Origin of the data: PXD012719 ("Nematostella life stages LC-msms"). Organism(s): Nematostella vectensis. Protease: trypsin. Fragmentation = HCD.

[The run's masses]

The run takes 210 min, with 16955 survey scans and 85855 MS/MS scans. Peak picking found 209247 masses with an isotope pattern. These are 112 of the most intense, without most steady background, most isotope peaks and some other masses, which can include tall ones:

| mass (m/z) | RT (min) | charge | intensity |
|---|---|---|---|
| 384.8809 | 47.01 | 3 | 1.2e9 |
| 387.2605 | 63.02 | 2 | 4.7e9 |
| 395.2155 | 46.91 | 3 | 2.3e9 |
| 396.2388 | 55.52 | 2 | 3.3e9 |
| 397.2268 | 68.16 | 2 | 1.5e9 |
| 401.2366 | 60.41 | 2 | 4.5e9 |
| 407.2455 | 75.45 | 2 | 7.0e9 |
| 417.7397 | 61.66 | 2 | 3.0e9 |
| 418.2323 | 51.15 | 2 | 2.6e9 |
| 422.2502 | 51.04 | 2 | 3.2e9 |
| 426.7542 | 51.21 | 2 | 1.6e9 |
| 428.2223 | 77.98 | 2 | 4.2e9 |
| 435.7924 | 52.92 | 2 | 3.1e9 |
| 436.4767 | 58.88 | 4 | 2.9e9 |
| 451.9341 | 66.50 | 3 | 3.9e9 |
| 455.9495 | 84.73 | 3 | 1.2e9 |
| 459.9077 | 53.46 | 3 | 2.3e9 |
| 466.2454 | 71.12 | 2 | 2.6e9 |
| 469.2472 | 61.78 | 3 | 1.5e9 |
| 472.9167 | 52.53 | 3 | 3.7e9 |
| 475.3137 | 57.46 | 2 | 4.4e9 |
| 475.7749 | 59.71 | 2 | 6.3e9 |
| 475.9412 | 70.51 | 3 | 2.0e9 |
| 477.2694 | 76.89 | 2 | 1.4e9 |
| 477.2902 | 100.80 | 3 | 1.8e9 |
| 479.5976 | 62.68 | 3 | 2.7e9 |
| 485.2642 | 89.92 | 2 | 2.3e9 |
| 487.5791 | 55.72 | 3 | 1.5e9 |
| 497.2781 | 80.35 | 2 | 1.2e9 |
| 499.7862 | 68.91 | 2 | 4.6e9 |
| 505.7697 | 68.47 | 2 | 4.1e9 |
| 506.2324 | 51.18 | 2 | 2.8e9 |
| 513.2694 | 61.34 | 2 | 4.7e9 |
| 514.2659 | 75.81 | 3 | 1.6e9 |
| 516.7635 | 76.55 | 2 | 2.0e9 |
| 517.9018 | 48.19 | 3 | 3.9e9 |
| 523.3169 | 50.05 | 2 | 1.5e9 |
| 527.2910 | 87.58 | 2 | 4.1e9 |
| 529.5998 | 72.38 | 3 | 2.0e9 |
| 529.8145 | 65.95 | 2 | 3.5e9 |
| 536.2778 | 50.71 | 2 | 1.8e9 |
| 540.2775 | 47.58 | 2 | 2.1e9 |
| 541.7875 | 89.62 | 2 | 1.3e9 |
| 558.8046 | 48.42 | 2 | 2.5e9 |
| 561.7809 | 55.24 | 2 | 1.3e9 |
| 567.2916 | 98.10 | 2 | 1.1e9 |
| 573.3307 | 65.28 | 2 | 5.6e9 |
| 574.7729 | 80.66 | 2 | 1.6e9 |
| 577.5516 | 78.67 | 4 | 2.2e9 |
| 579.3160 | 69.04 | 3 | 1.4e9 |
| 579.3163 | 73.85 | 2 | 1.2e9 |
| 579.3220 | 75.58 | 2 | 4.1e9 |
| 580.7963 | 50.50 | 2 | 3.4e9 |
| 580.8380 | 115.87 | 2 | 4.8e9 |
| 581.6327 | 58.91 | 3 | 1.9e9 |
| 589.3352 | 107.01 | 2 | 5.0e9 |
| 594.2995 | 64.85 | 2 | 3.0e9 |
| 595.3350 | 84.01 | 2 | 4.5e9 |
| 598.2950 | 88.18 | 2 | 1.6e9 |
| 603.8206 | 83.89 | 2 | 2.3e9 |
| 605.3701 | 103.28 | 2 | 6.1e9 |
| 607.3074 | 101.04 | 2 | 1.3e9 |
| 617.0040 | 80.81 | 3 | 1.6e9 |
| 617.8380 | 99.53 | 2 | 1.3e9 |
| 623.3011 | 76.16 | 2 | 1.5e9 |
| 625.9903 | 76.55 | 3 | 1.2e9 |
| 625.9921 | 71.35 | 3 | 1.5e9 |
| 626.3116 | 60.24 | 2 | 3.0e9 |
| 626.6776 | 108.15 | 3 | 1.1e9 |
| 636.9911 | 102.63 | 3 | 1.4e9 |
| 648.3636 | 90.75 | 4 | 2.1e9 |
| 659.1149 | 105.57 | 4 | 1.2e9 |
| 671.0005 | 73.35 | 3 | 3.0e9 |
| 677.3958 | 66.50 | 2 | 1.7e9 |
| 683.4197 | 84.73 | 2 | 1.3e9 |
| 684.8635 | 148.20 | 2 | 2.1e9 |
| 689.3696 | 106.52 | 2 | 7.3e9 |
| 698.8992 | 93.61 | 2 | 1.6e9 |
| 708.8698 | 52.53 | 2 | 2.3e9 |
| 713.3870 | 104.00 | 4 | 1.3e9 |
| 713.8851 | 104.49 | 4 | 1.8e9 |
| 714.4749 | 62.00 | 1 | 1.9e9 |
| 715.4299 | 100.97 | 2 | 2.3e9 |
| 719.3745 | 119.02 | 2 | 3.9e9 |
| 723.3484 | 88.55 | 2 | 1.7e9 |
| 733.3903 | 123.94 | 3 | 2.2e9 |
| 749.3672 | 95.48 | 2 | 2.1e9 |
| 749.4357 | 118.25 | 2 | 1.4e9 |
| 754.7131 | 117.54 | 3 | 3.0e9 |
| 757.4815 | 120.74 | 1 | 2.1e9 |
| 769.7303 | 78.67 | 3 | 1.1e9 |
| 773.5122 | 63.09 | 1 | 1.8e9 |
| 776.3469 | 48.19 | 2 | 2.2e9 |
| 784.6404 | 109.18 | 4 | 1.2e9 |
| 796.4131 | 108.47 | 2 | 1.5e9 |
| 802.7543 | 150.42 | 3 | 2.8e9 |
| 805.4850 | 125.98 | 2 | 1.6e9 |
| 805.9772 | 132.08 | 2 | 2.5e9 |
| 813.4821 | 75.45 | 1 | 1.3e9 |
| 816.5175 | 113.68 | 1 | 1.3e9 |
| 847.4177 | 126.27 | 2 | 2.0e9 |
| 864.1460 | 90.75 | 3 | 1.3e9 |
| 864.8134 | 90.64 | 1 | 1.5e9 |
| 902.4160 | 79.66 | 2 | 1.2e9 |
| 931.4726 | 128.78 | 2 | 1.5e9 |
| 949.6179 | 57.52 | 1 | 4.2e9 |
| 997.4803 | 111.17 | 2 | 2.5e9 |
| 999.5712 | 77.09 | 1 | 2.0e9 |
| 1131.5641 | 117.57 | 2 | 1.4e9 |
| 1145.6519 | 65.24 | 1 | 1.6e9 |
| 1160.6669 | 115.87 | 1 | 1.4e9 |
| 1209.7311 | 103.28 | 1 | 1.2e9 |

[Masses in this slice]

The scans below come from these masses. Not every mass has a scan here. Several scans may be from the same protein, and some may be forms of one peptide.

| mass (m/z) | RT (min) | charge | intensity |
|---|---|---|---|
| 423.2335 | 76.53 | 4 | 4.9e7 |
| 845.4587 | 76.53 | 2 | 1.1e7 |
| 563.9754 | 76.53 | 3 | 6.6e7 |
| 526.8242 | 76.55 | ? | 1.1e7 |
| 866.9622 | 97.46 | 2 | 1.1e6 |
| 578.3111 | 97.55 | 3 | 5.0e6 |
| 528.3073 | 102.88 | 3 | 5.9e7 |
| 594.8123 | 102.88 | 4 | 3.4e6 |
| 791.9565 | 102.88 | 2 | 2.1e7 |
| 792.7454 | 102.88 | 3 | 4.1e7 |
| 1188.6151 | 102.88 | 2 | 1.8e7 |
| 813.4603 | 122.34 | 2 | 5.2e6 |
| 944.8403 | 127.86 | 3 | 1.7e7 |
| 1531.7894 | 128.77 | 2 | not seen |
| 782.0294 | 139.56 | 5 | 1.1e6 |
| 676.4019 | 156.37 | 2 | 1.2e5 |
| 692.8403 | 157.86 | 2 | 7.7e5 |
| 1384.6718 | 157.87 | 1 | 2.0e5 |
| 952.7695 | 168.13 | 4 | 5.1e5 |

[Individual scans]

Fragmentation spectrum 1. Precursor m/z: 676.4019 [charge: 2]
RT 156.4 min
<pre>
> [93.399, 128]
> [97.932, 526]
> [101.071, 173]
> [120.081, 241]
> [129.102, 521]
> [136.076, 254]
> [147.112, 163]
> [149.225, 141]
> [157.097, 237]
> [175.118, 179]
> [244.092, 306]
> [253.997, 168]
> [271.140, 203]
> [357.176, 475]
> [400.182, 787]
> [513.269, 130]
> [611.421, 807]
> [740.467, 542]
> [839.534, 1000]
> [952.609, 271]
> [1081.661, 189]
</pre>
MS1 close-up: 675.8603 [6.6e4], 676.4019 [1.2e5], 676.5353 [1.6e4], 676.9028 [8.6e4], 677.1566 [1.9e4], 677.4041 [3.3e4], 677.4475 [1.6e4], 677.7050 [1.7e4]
Call: [Carbamyl]-LNELVEPLLIR
Estimated confidence: 0.90
Identified fragments:
129.102	a1
157.097	b1
175.118	y1
244.092	int. NE
271.140	b2
357.176	int. NEL
400.182	b3
513.269	b4
611.421	y5
740.467	y6
839.534	y7
952.609	y8
1081.661	y9

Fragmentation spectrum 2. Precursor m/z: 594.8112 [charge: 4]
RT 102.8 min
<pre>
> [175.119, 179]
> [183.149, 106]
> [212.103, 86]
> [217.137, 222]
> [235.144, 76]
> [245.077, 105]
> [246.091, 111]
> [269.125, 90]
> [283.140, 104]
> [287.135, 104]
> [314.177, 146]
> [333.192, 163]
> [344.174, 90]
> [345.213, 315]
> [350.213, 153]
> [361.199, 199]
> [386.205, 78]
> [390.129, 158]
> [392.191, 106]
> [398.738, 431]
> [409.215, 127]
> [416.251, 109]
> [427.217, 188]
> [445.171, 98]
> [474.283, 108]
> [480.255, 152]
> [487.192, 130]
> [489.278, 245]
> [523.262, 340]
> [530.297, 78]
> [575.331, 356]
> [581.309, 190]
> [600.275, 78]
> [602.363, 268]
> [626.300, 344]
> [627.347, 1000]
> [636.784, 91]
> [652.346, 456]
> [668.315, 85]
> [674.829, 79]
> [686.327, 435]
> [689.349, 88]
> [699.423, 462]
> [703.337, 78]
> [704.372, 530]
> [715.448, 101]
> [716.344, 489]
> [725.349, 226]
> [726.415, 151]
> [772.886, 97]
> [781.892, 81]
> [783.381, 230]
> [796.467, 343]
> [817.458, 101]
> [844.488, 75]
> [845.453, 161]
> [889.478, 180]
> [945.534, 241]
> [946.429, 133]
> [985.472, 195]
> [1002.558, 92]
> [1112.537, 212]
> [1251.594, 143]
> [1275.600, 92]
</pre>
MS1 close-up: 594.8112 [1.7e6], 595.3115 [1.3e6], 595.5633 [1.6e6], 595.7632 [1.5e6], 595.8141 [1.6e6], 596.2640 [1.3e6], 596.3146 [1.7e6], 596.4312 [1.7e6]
Call: HTAVNYPLTDYVLYVPNAPTK
Estimated confidence: 0.99
Identified fragments:
283.140	int. PNA
314.177	y6++
345.213	y3
386.205	int. TAVN
392.191	b7++
416.251	y4
427.217	int. PLTD
523.262	b5
530.297	y5
627.347	y6
668.315	b6-H2O
686.327	b6
689.349	int. PLTDYV
726.415	y7
783.381	b7
889.478	y8
1002.558	y9
1112.537	b10
1275.600	b11

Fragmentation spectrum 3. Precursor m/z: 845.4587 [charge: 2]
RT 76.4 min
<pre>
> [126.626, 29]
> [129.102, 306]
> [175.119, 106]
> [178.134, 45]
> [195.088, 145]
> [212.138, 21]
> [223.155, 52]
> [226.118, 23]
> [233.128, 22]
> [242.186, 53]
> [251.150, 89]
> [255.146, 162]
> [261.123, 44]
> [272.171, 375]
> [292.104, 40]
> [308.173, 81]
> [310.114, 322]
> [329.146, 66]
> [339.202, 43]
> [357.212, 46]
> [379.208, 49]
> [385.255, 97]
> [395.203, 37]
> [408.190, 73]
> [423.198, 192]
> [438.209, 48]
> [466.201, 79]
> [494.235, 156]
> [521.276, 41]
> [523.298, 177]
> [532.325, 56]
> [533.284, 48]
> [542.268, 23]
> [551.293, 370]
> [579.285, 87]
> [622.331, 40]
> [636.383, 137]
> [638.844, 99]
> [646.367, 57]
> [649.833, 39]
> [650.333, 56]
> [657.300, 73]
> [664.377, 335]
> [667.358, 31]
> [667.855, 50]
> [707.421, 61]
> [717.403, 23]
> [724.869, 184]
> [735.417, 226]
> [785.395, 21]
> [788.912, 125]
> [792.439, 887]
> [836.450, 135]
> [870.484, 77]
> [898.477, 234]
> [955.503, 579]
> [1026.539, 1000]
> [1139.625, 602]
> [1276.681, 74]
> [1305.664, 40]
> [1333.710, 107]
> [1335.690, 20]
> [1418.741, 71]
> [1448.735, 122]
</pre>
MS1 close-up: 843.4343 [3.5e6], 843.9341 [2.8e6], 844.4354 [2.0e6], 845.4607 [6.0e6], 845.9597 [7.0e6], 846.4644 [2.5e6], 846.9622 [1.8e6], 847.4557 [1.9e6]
Call: LKDGHLAYPYFIPR
Estimated confidence: 0.99
Identified fragments:
175.119	y1
195.088	int. GH
223.155	int. HL-CO
233.128	int. YP-CO
242.186	b2
251.150	int. HL
255.146	y2-NH3
261.123	int. YP
272.171	y2
308.173	int. GHL
310.114	int. DGH
339.202	b3-H2O
357.212	b3
379.208	int. GHLA
385.255	y3
408.190	int. PYF
423.198	int. DGHL
438.209	int. KDGH
521.276	int. PYFI
523.298	a5
532.325	y4
533.284	b5-H2O
551.293	b5
636.383	a6
638.844	y10++
646.367	b6-H2O
664.377	b6
667.358	y11++
667.855	y11++ M+1
707.421	a7
717.403	b7-H2O
724.869	y12++
735.417	b7
788.912	y13++
792.439	y6
836.450	p-H2O++
870.484	a8
898.477	b8
955.503	y7
1026.539	y8
1139.625	y9
1276.681	y10
1305.664	b11
1333.710	y11
1418.741	b12
1448.735	y12

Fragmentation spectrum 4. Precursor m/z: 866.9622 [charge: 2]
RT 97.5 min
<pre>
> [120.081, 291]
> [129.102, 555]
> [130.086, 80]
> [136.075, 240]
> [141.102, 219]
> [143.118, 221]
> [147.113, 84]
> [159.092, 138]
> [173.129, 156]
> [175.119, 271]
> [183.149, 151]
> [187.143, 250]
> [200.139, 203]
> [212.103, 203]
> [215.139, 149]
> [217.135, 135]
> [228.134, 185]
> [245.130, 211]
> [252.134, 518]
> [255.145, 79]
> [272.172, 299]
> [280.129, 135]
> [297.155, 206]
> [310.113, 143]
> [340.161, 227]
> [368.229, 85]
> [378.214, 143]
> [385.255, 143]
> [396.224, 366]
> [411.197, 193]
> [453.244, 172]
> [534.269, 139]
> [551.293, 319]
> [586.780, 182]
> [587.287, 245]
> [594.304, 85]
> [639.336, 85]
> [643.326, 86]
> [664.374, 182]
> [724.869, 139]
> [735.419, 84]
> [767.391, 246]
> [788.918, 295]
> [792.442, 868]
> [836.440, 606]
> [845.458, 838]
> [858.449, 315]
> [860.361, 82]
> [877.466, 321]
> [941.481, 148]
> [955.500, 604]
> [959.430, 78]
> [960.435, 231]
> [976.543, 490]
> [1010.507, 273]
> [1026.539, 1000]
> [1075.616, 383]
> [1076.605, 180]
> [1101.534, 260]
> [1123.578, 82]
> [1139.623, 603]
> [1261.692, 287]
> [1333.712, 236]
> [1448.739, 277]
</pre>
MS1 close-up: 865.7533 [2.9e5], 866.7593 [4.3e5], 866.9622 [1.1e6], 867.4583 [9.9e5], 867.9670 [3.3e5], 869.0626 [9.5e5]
Relative to scan 3, the neutral mass is about 43.01 Da heavier. Recurring here: that scan's y6, y7, y8, y9, y11, y12, y12++ and y13++. Moved by the same mass: that scan's b5 to 594.304, b8 to 941.481.
Call: [Carbamyl]-LKDGHLAYPYFIPR
Estimated confidence: 0.90
Identified fragments:
120.081	imm(F)
129.102	a1
136.075	imm(Y)
175.119	y1
255.145	y2-NH3
272.172	y2
310.113	int. DGH
368.229	y3-NH3
385.255	y3
594.304	b5
724.869	y12++
788.918	y13++
792.442	y6
858.449	p-NH3++
941.481	b8
955.500	y7
1026.539	y8
1139.623	y9
1333.712	y11
1448.739	y12

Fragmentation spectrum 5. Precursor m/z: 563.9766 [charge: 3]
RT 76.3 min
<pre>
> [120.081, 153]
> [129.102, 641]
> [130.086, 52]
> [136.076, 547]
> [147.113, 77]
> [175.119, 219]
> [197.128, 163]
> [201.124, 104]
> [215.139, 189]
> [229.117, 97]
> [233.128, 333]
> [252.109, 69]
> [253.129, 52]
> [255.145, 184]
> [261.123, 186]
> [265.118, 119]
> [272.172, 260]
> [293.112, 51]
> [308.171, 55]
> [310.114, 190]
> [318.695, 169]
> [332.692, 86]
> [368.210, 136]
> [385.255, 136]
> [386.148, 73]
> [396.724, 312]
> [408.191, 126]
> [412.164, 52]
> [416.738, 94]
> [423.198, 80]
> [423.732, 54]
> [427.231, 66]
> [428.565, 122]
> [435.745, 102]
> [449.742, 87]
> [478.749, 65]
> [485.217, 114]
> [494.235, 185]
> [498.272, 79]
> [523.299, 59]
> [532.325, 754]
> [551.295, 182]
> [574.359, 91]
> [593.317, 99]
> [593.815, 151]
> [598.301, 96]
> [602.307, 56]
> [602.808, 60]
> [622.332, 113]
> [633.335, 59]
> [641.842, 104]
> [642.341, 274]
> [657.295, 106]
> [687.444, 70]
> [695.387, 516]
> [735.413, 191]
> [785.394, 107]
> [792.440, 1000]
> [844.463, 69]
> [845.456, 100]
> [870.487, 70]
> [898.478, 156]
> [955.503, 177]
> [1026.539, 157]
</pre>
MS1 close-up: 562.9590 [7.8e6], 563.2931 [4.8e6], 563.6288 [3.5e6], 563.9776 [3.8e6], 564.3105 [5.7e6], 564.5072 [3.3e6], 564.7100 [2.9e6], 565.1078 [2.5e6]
The same neutral mass as scan 3, at another charge and at about the same time. The peaks in common include that scan's b8, y1, y2, y3, y4, y6, y7 and y8.
Call: LKDGHLAYPYFIPR
Estimated confidence: 0.98
Identified fragments:
120.081	imm(F)
136.076	imm(Y)
175.119	y1
233.128	int. YP-CO
255.145	y2-NH3
261.123	int. YP
272.172	y2
308.171	int. GHL
310.114	int. DGH
332.692	b6++
368.210	b7++
385.255	y3
396.724	y6++
408.191	int. PYF
423.198	int. DGHL
449.742	b8++
498.272	b9++
523.299	a5
532.325	y4
551.295	b5
695.387	y5
735.413	b7
792.440	y6
845.456	p++
870.487	a8
898.478	b8
955.503	y7
1026.539	y8

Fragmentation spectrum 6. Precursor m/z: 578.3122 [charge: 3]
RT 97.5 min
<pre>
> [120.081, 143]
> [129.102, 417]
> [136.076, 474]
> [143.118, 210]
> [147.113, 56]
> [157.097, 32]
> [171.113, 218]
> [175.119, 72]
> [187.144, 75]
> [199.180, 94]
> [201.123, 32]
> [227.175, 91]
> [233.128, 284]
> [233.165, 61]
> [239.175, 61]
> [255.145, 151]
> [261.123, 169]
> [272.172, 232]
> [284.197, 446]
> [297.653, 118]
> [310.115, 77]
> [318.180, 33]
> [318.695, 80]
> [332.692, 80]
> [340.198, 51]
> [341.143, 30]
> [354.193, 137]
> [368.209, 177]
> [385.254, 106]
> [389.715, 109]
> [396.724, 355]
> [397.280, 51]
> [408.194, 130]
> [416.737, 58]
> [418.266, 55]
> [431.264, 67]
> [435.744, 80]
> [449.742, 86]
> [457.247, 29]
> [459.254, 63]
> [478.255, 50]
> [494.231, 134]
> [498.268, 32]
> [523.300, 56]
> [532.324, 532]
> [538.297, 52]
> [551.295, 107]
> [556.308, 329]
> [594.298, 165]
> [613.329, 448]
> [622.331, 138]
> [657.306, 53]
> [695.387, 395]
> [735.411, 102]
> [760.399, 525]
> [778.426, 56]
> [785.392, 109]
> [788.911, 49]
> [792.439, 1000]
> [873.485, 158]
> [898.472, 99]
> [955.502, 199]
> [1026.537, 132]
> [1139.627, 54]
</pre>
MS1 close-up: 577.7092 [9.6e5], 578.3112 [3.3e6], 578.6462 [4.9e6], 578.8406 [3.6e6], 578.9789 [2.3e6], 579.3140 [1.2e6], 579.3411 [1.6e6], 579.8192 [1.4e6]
Same neutral mass as scan 4, in a different charge state and at about the same time. Recurring here: scan 4's y1, y2, y3, y6, y7, y8, y9 and y13++.
Call: [Carbamyl]-LKDGHLAYPYFIPR
Estimated confidence: 0.90
Identified fragments:
120.081	imm(F)
129.102	a1
136.076	imm(Y)
157.097	b1
175.119	y1
233.128	int. YP-CO
255.145	y2-NH3
261.123	int. YP
272.172	y2
297.653	b5++
310.115	int. DGH
354.193	b6++
385.254	y3
389.715	b7++
396.724	y6++
408.194	int. PYF
457.247	b4
478.255	y7++
532.324	y4
594.298	b5
695.387	y5
760.399	b7-H2O
778.426	b7
788.911	y13++
792.439	y6
955.502	y7
1026.537	y8
1139.627	y9

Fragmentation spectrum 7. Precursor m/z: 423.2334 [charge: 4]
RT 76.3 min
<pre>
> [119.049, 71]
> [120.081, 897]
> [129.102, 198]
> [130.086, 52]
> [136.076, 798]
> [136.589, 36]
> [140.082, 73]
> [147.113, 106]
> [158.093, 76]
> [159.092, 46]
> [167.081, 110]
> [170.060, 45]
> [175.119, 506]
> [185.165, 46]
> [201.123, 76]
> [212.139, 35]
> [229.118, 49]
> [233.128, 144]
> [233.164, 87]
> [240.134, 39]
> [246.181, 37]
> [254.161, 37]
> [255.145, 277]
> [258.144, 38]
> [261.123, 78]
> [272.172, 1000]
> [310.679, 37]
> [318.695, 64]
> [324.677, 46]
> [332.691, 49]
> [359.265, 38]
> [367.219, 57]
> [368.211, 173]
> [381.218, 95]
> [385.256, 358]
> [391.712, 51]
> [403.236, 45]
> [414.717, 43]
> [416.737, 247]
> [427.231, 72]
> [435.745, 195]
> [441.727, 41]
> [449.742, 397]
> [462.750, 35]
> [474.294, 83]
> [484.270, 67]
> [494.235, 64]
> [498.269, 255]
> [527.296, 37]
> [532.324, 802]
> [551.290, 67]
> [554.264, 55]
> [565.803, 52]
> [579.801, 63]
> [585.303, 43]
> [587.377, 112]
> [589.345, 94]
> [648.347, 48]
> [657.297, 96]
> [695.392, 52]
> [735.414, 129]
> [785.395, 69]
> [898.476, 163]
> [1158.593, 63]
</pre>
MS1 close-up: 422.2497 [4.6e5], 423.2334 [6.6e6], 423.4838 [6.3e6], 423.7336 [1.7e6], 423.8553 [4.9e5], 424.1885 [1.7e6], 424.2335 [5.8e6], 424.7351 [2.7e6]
Same neutral mass as scan 3, in a different charge state and at about the same time. The peaks in common include scan 3's b5, b7, b8, y1, y2, y3 and y4.
Call: LKDGHLAYPYFIPR
Estimated confidence: 0.99
Identified fragments:
120.081	imm(F)
136.076	imm(Y)
136.589	y2++
158.093	y1-NH3
175.119	y1
233.128	int. YP-CO
254.161	y2-H2O
255.145	y2-NH3
261.123	int. YP
272.172	y2
332.691	b6++
368.211	b7++
385.256	y3
449.742	b8++
498.269	b9++
532.324	y4
551.290	b5
579.801	b10++
695.392	y5
735.414	b7
898.476	b8
1158.593	b10

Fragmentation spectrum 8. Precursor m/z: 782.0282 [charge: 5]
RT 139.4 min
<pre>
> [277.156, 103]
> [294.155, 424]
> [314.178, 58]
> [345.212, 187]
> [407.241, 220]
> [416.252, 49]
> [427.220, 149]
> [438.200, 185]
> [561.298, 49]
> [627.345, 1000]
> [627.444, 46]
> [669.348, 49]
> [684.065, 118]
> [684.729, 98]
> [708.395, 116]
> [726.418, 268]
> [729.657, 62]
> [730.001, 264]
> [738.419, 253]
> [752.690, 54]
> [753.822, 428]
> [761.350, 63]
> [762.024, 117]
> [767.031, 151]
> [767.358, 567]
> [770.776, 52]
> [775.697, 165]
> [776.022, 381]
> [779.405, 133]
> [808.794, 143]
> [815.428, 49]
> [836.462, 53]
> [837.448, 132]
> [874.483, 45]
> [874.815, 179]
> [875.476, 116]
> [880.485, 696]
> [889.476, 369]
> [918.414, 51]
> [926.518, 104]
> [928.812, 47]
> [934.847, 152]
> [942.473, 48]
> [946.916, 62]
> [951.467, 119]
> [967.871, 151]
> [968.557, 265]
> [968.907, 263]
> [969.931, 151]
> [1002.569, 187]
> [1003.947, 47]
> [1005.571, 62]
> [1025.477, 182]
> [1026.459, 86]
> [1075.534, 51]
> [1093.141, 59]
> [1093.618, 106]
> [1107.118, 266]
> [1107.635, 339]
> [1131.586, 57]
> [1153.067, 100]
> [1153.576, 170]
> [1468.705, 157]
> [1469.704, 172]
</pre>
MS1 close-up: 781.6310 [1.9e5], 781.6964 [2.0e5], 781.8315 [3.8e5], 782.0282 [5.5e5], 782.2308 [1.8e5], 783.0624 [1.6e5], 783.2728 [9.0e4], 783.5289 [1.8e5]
Call: SIISRFLWIVVGRHTAVN[Deamidated]YPLTDYVLYVPNAPTK as its M+2 isotope
Estimated confidence: 0.60
Not ruled out: SIISRFLWIVVGRHTAVNYPLTDYVLYVPNAPTK as its M+3 isotope (confidence 0.30)
The 1 Da shift has two readings: isotope or deamidation.
Identified fragments under the best match:
314.178	y6++
345.212	y3
416.252	y4
427.220	int. PLTD
627.345	y6
708.395	y7-H2O
726.418	y7
808.794	b21+++
837.448	y15-NH3++
889.476	y8
967.871	y26+++
968.557	b17++
1002.569	y9
1107.635	b19++

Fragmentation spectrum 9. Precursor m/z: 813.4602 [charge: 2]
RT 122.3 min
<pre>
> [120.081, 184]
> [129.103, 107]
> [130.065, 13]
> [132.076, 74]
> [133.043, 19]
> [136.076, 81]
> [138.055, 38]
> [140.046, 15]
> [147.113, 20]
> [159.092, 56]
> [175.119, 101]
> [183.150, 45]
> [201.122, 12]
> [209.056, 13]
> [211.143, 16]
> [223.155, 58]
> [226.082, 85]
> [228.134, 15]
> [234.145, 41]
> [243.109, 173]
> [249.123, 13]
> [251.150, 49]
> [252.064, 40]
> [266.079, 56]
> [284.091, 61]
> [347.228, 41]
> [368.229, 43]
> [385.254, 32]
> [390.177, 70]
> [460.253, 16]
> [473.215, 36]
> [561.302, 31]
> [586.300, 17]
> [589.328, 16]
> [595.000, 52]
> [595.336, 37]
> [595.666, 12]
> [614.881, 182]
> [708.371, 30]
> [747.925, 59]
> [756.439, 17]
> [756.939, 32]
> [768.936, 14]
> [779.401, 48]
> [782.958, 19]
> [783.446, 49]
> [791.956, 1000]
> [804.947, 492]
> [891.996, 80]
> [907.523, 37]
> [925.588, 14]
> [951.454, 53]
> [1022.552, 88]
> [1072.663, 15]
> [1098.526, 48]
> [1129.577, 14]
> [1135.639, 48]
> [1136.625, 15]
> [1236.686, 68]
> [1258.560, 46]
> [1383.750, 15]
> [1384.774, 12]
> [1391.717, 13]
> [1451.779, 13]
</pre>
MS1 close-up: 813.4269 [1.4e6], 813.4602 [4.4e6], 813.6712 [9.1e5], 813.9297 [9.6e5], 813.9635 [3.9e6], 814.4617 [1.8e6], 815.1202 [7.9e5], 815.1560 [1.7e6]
Call: [Carbamyl]-APADRFSLLNLPLR
Estimated confidence: 0.40
Identified fragments:
120.081	imm(F)
175.119	y1
368.229	y3-NH3
385.254	y3
614.881	y10++
747.925	y13-NH3++
756.439	y13++
804.947	p-NH3++
925.588	y8
1072.663	y9
1451.779	b13

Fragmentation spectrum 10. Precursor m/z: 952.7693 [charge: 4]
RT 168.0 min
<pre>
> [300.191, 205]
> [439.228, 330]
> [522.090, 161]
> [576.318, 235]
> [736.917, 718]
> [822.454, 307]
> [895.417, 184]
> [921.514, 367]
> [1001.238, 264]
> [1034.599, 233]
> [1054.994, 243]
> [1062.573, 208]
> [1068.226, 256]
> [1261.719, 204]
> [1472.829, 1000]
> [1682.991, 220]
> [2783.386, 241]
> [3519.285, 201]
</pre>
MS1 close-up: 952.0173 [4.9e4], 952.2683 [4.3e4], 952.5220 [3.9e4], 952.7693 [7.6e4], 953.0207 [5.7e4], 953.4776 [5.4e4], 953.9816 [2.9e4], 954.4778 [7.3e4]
Call: LVSMPFQQVLHVITSQDAQPLPNGGIIVFVMGQLK as its M+3 isotope
Estimated confidence: 0.50
Identified fragments:
300.191	b3
439.228	int. PNGGI
576.318	y5
736.917	y14++
822.454	y7
921.514	y8
1034.599	y9
1261.719	y12
1472.829	y14

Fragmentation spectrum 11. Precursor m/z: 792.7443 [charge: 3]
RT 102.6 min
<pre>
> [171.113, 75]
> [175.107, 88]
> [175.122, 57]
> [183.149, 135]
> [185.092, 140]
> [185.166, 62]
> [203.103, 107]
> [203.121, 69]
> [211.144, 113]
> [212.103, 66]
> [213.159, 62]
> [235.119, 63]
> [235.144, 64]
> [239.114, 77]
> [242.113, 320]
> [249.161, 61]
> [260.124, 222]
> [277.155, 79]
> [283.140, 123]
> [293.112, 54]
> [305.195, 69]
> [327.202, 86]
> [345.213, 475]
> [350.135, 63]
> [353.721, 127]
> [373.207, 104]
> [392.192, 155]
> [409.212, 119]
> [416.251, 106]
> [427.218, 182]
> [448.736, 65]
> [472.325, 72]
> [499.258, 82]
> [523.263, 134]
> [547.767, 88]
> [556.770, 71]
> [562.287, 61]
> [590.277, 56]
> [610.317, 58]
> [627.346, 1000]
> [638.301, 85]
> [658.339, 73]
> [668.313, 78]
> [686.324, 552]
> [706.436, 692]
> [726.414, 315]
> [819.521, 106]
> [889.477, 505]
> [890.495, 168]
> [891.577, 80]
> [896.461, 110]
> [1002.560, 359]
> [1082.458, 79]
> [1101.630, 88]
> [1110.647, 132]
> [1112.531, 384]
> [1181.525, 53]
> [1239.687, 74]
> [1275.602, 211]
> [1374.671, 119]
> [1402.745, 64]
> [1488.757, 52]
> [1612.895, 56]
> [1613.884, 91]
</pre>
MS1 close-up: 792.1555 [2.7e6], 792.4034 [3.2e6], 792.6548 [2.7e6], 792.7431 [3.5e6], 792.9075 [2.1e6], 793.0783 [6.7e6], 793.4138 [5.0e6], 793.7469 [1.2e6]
The same neutral mass as scan 2, at another charge and at about the same time. Recurring here: scan 2's b10, b11, y3, y4, y6, y7, y8 and y9.
Call: HTAVNYPLTDYVLYVPNAPTK
Estimated confidence: 0.99
Identified fragments:
171.113	int. AV
183.149	int. PL-CO
185.166	int. VL-CO
211.144	int. PL
212.103	int. PN
213.159	int. VL
239.114	b2
249.161	int. LY-CO
277.155	int. LY
283.140	int. PNA
327.202	y3-H2O
345.213	y3
392.192	b7++
416.251	y4
427.218	int. PLTD
448.736	b8++
499.258	b9++
523.263	b5
547.767	b10-H2O++
556.770	b10++
590.277	int. PLTDY
610.317	y6-NH3
627.346	y6
638.301	b11++
668.313	b6-H2O
686.324	b6
726.414	y7
889.477	y8
896.461	b8
1002.560	y9
1101.630	y10
1112.531	b10
1275.602	b11
1374.671	b12

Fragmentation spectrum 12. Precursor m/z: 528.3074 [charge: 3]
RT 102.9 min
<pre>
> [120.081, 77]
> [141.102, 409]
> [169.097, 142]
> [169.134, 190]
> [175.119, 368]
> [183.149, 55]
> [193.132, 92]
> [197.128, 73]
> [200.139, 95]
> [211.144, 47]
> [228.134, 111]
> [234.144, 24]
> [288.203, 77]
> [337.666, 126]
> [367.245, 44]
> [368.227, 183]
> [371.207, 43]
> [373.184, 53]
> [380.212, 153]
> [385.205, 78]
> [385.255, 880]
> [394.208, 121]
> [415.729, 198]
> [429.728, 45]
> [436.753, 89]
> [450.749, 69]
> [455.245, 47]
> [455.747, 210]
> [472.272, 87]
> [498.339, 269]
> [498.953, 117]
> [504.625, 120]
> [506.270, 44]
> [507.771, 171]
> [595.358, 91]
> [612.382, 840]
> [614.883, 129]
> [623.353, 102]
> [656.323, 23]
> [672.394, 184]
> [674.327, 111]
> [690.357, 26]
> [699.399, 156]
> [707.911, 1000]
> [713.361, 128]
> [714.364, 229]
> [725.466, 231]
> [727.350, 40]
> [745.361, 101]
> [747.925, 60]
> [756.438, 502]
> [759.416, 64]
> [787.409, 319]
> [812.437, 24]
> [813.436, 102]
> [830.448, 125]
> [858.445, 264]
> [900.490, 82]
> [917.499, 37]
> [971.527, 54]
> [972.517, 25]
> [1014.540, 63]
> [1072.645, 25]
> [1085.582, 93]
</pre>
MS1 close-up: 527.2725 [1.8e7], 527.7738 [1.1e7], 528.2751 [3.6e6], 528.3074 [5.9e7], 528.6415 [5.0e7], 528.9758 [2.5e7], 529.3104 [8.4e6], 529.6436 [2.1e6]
Call: APADRFSLLNLPLR
Estimated confidence: 0.99
Identified fragments:
120.081	imm(F)
141.102	a2
169.097	b2
175.119	y1
183.149	int. LP-CO
193.132	y3++
200.139	int. LN-CO
211.144	int. LP
228.134	int. LN
288.203	y2
367.245	y3-H2O
368.227	y3-NH3
373.184	b7++
385.255	y3
429.728	b8++
498.339	y4
504.625	y13+++
595.358	y5-NH3
612.382	y5
614.883	y10++
672.394	y11++
674.327	int. PADRFS
699.399	y12-NH3++
707.911	y12++
725.466	y6
727.350	b7-H2O
745.361	b7
747.925	y13-NH3++
756.438	y13++
830.448	a8
858.445	b8
971.527	b9
1072.645	y9
1085.582	b10

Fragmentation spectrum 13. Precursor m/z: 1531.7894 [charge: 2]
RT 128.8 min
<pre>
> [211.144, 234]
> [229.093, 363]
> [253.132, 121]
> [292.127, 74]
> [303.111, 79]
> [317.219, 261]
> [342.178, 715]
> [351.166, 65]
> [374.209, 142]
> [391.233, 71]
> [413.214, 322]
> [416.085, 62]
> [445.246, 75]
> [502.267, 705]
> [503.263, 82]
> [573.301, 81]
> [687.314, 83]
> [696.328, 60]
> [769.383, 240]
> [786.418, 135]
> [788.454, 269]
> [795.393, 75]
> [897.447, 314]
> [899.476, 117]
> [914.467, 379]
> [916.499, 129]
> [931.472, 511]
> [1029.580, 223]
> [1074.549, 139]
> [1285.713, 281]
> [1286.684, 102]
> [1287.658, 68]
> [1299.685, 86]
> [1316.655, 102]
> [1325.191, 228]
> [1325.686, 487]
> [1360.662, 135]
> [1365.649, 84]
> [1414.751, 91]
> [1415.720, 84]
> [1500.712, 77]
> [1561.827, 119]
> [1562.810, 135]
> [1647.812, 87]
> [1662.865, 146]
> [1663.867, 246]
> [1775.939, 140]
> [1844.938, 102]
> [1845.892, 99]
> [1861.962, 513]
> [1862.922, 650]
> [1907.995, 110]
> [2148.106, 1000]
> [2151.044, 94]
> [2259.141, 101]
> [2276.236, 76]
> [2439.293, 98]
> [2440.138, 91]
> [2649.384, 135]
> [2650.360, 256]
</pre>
Call: NNLAPLYQPGSMLTFEGAQIQGTEAIVAK as its M+1 isotope
Estimated confidence: 0.99
Identified fragments:
211.144	int. PL
229.093	b2
292.127	int. YQ
317.219	y3
342.178	b3
374.209	int. PLY
413.214	b4
445.246	int. APLY
502.267	int. PLYQ
769.383	b7-NH3
786.418	b7
788.454	y8
897.447	b8-NH3
899.476	y9-NH3
914.467	b8
916.499	y9
1029.580	y10
1074.549	y21++
1285.713	y13
1316.655	y25-NH3++
1325.191	y25++
1325.686	y25++ M+1
1414.751	y14
1561.827	y15
1647.812	b15
1662.865	y16
1663.867	y16 M+1
1775.939	y17
2148.106	y21
2259.141	y22-NH3
2649.384	y25

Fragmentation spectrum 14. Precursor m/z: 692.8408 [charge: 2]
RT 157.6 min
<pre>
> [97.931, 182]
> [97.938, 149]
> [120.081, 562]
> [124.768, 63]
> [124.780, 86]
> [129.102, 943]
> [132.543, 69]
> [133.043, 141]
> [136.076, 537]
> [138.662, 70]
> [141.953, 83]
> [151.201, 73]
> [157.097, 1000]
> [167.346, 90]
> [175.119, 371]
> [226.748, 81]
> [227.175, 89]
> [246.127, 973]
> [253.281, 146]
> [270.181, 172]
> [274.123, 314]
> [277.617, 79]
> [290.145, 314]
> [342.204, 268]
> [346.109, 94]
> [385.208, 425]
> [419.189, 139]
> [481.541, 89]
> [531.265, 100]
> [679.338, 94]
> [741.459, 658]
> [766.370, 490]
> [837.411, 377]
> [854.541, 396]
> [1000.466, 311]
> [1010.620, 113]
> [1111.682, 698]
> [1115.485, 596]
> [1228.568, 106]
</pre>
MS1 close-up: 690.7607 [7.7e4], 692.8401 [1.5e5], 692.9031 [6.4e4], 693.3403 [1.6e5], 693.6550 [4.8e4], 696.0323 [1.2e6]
Call: [Carbamyl]-LLDYASFLEDR
Estimated confidence: 0.85
Identified fragments:
120.081	imm(F)
129.102	a1
136.076	imm(Y)
157.097	b1
175.119	y1
270.181	b2
290.145	y2
385.208	b3
419.189	y3
679.338	y5
766.370	y6
837.411	y7
1000.466	y8
1115.485	y9
1228.568	y10

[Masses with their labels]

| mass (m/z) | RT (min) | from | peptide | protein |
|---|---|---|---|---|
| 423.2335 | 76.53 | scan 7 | LKDGHLAYPYFIPR | Lipoxygenase domain-containing protein (A7RVF3) |
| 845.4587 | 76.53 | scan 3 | LKDGHLAYPYFIPR | Lipoxygenase domain-containing protein (A7RVF3) |
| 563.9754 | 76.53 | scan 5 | LKDGHLAYPYFIPR | Lipoxygenase domain-containing protein (A7RVF3) |
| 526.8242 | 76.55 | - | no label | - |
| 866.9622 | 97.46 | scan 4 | [Carbamyl]-LKDGHLAYPYFIPR | Lipoxygenase domain-containing protein (A7RVF3) |
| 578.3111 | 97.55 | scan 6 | [Carbamyl]-LKDGHLAYPYFIPR | Lipoxygenase domain-containing protein (A7RVF3) |
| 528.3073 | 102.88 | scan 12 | APADRFSLLNLPLR | Lipoxygenase domain-containing protein (A7RVF3) |
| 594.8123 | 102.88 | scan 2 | HTAVNYPLTDYVLYVPNAPTK | Lipoxygenase domain-containing protein (A7RVF3) |
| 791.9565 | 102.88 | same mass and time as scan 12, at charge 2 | APADRFSLLNLPLR | Lipoxygenase domain-containing protein (A7RVF3) |
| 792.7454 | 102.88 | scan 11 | HTAVNYPLTDYVLYVPNAPTK | Lipoxygenase domain-containing protein (A7RVF3) |
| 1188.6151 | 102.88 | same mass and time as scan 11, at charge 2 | HTAVNYPLTDYVLYVPNAPTK | Lipoxygenase domain-containing protein (A7RVF3) |
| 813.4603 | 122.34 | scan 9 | [Carbamyl]-APADRFSLLNLPLR (only a guess) | Lipoxygenase domain-containing protein (A7RVF3), if the peptide is right |
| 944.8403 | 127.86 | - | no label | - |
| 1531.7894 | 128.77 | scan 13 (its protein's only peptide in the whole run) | NNLAPLYQPGSMLTFEGAQIQGTEAIVAK as its M+1 isotope | Nuclear transport factor 2 (A7SAM4) (rests on one peptide) |
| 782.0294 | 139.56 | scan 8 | SIISRFLWIVVGRHTAVN[Deamidated]YPLTDYVLYVPNAPTK as its M+2 isotope (uncertain) | Lipoxygenase domain-containing protein (A7RVF3) |
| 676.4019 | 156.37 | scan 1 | [Carbamyl]-LNELVEPLLIR | Lipoxygenase domain-containing protein (A7RVF3) |
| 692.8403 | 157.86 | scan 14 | [Carbamyl]-LLDYASFLEDR | Lipoxygenase domain-containing protein (A7RVF3) |
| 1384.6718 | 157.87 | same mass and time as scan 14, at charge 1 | [Carbamyl]-LLDYASFLEDR | Lipoxygenase domain-containing protein (A7RVF3) |
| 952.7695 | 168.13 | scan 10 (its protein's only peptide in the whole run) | LVSMPFQQVLHVITSQDAQPLPNGGIIVFVMGQLK as its M+3 isotope (only a guess) | Nuclear transport factor 2 (A7SAM4), if the peptide is right (rests on one peptide) |

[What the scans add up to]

- Scans 1, 2, 3, 4, 5, 6, 7, 8, 11, 12 and 14: 6 peptides of Lipoxygenase domain-containing protein (NEMVEDRAFT_v1g202723, A7RVF3). These scans cover residues 172-205, 212-225, 246-256, 269-279 and 285-298 of its 306 residues. Scan 9 may belong here too.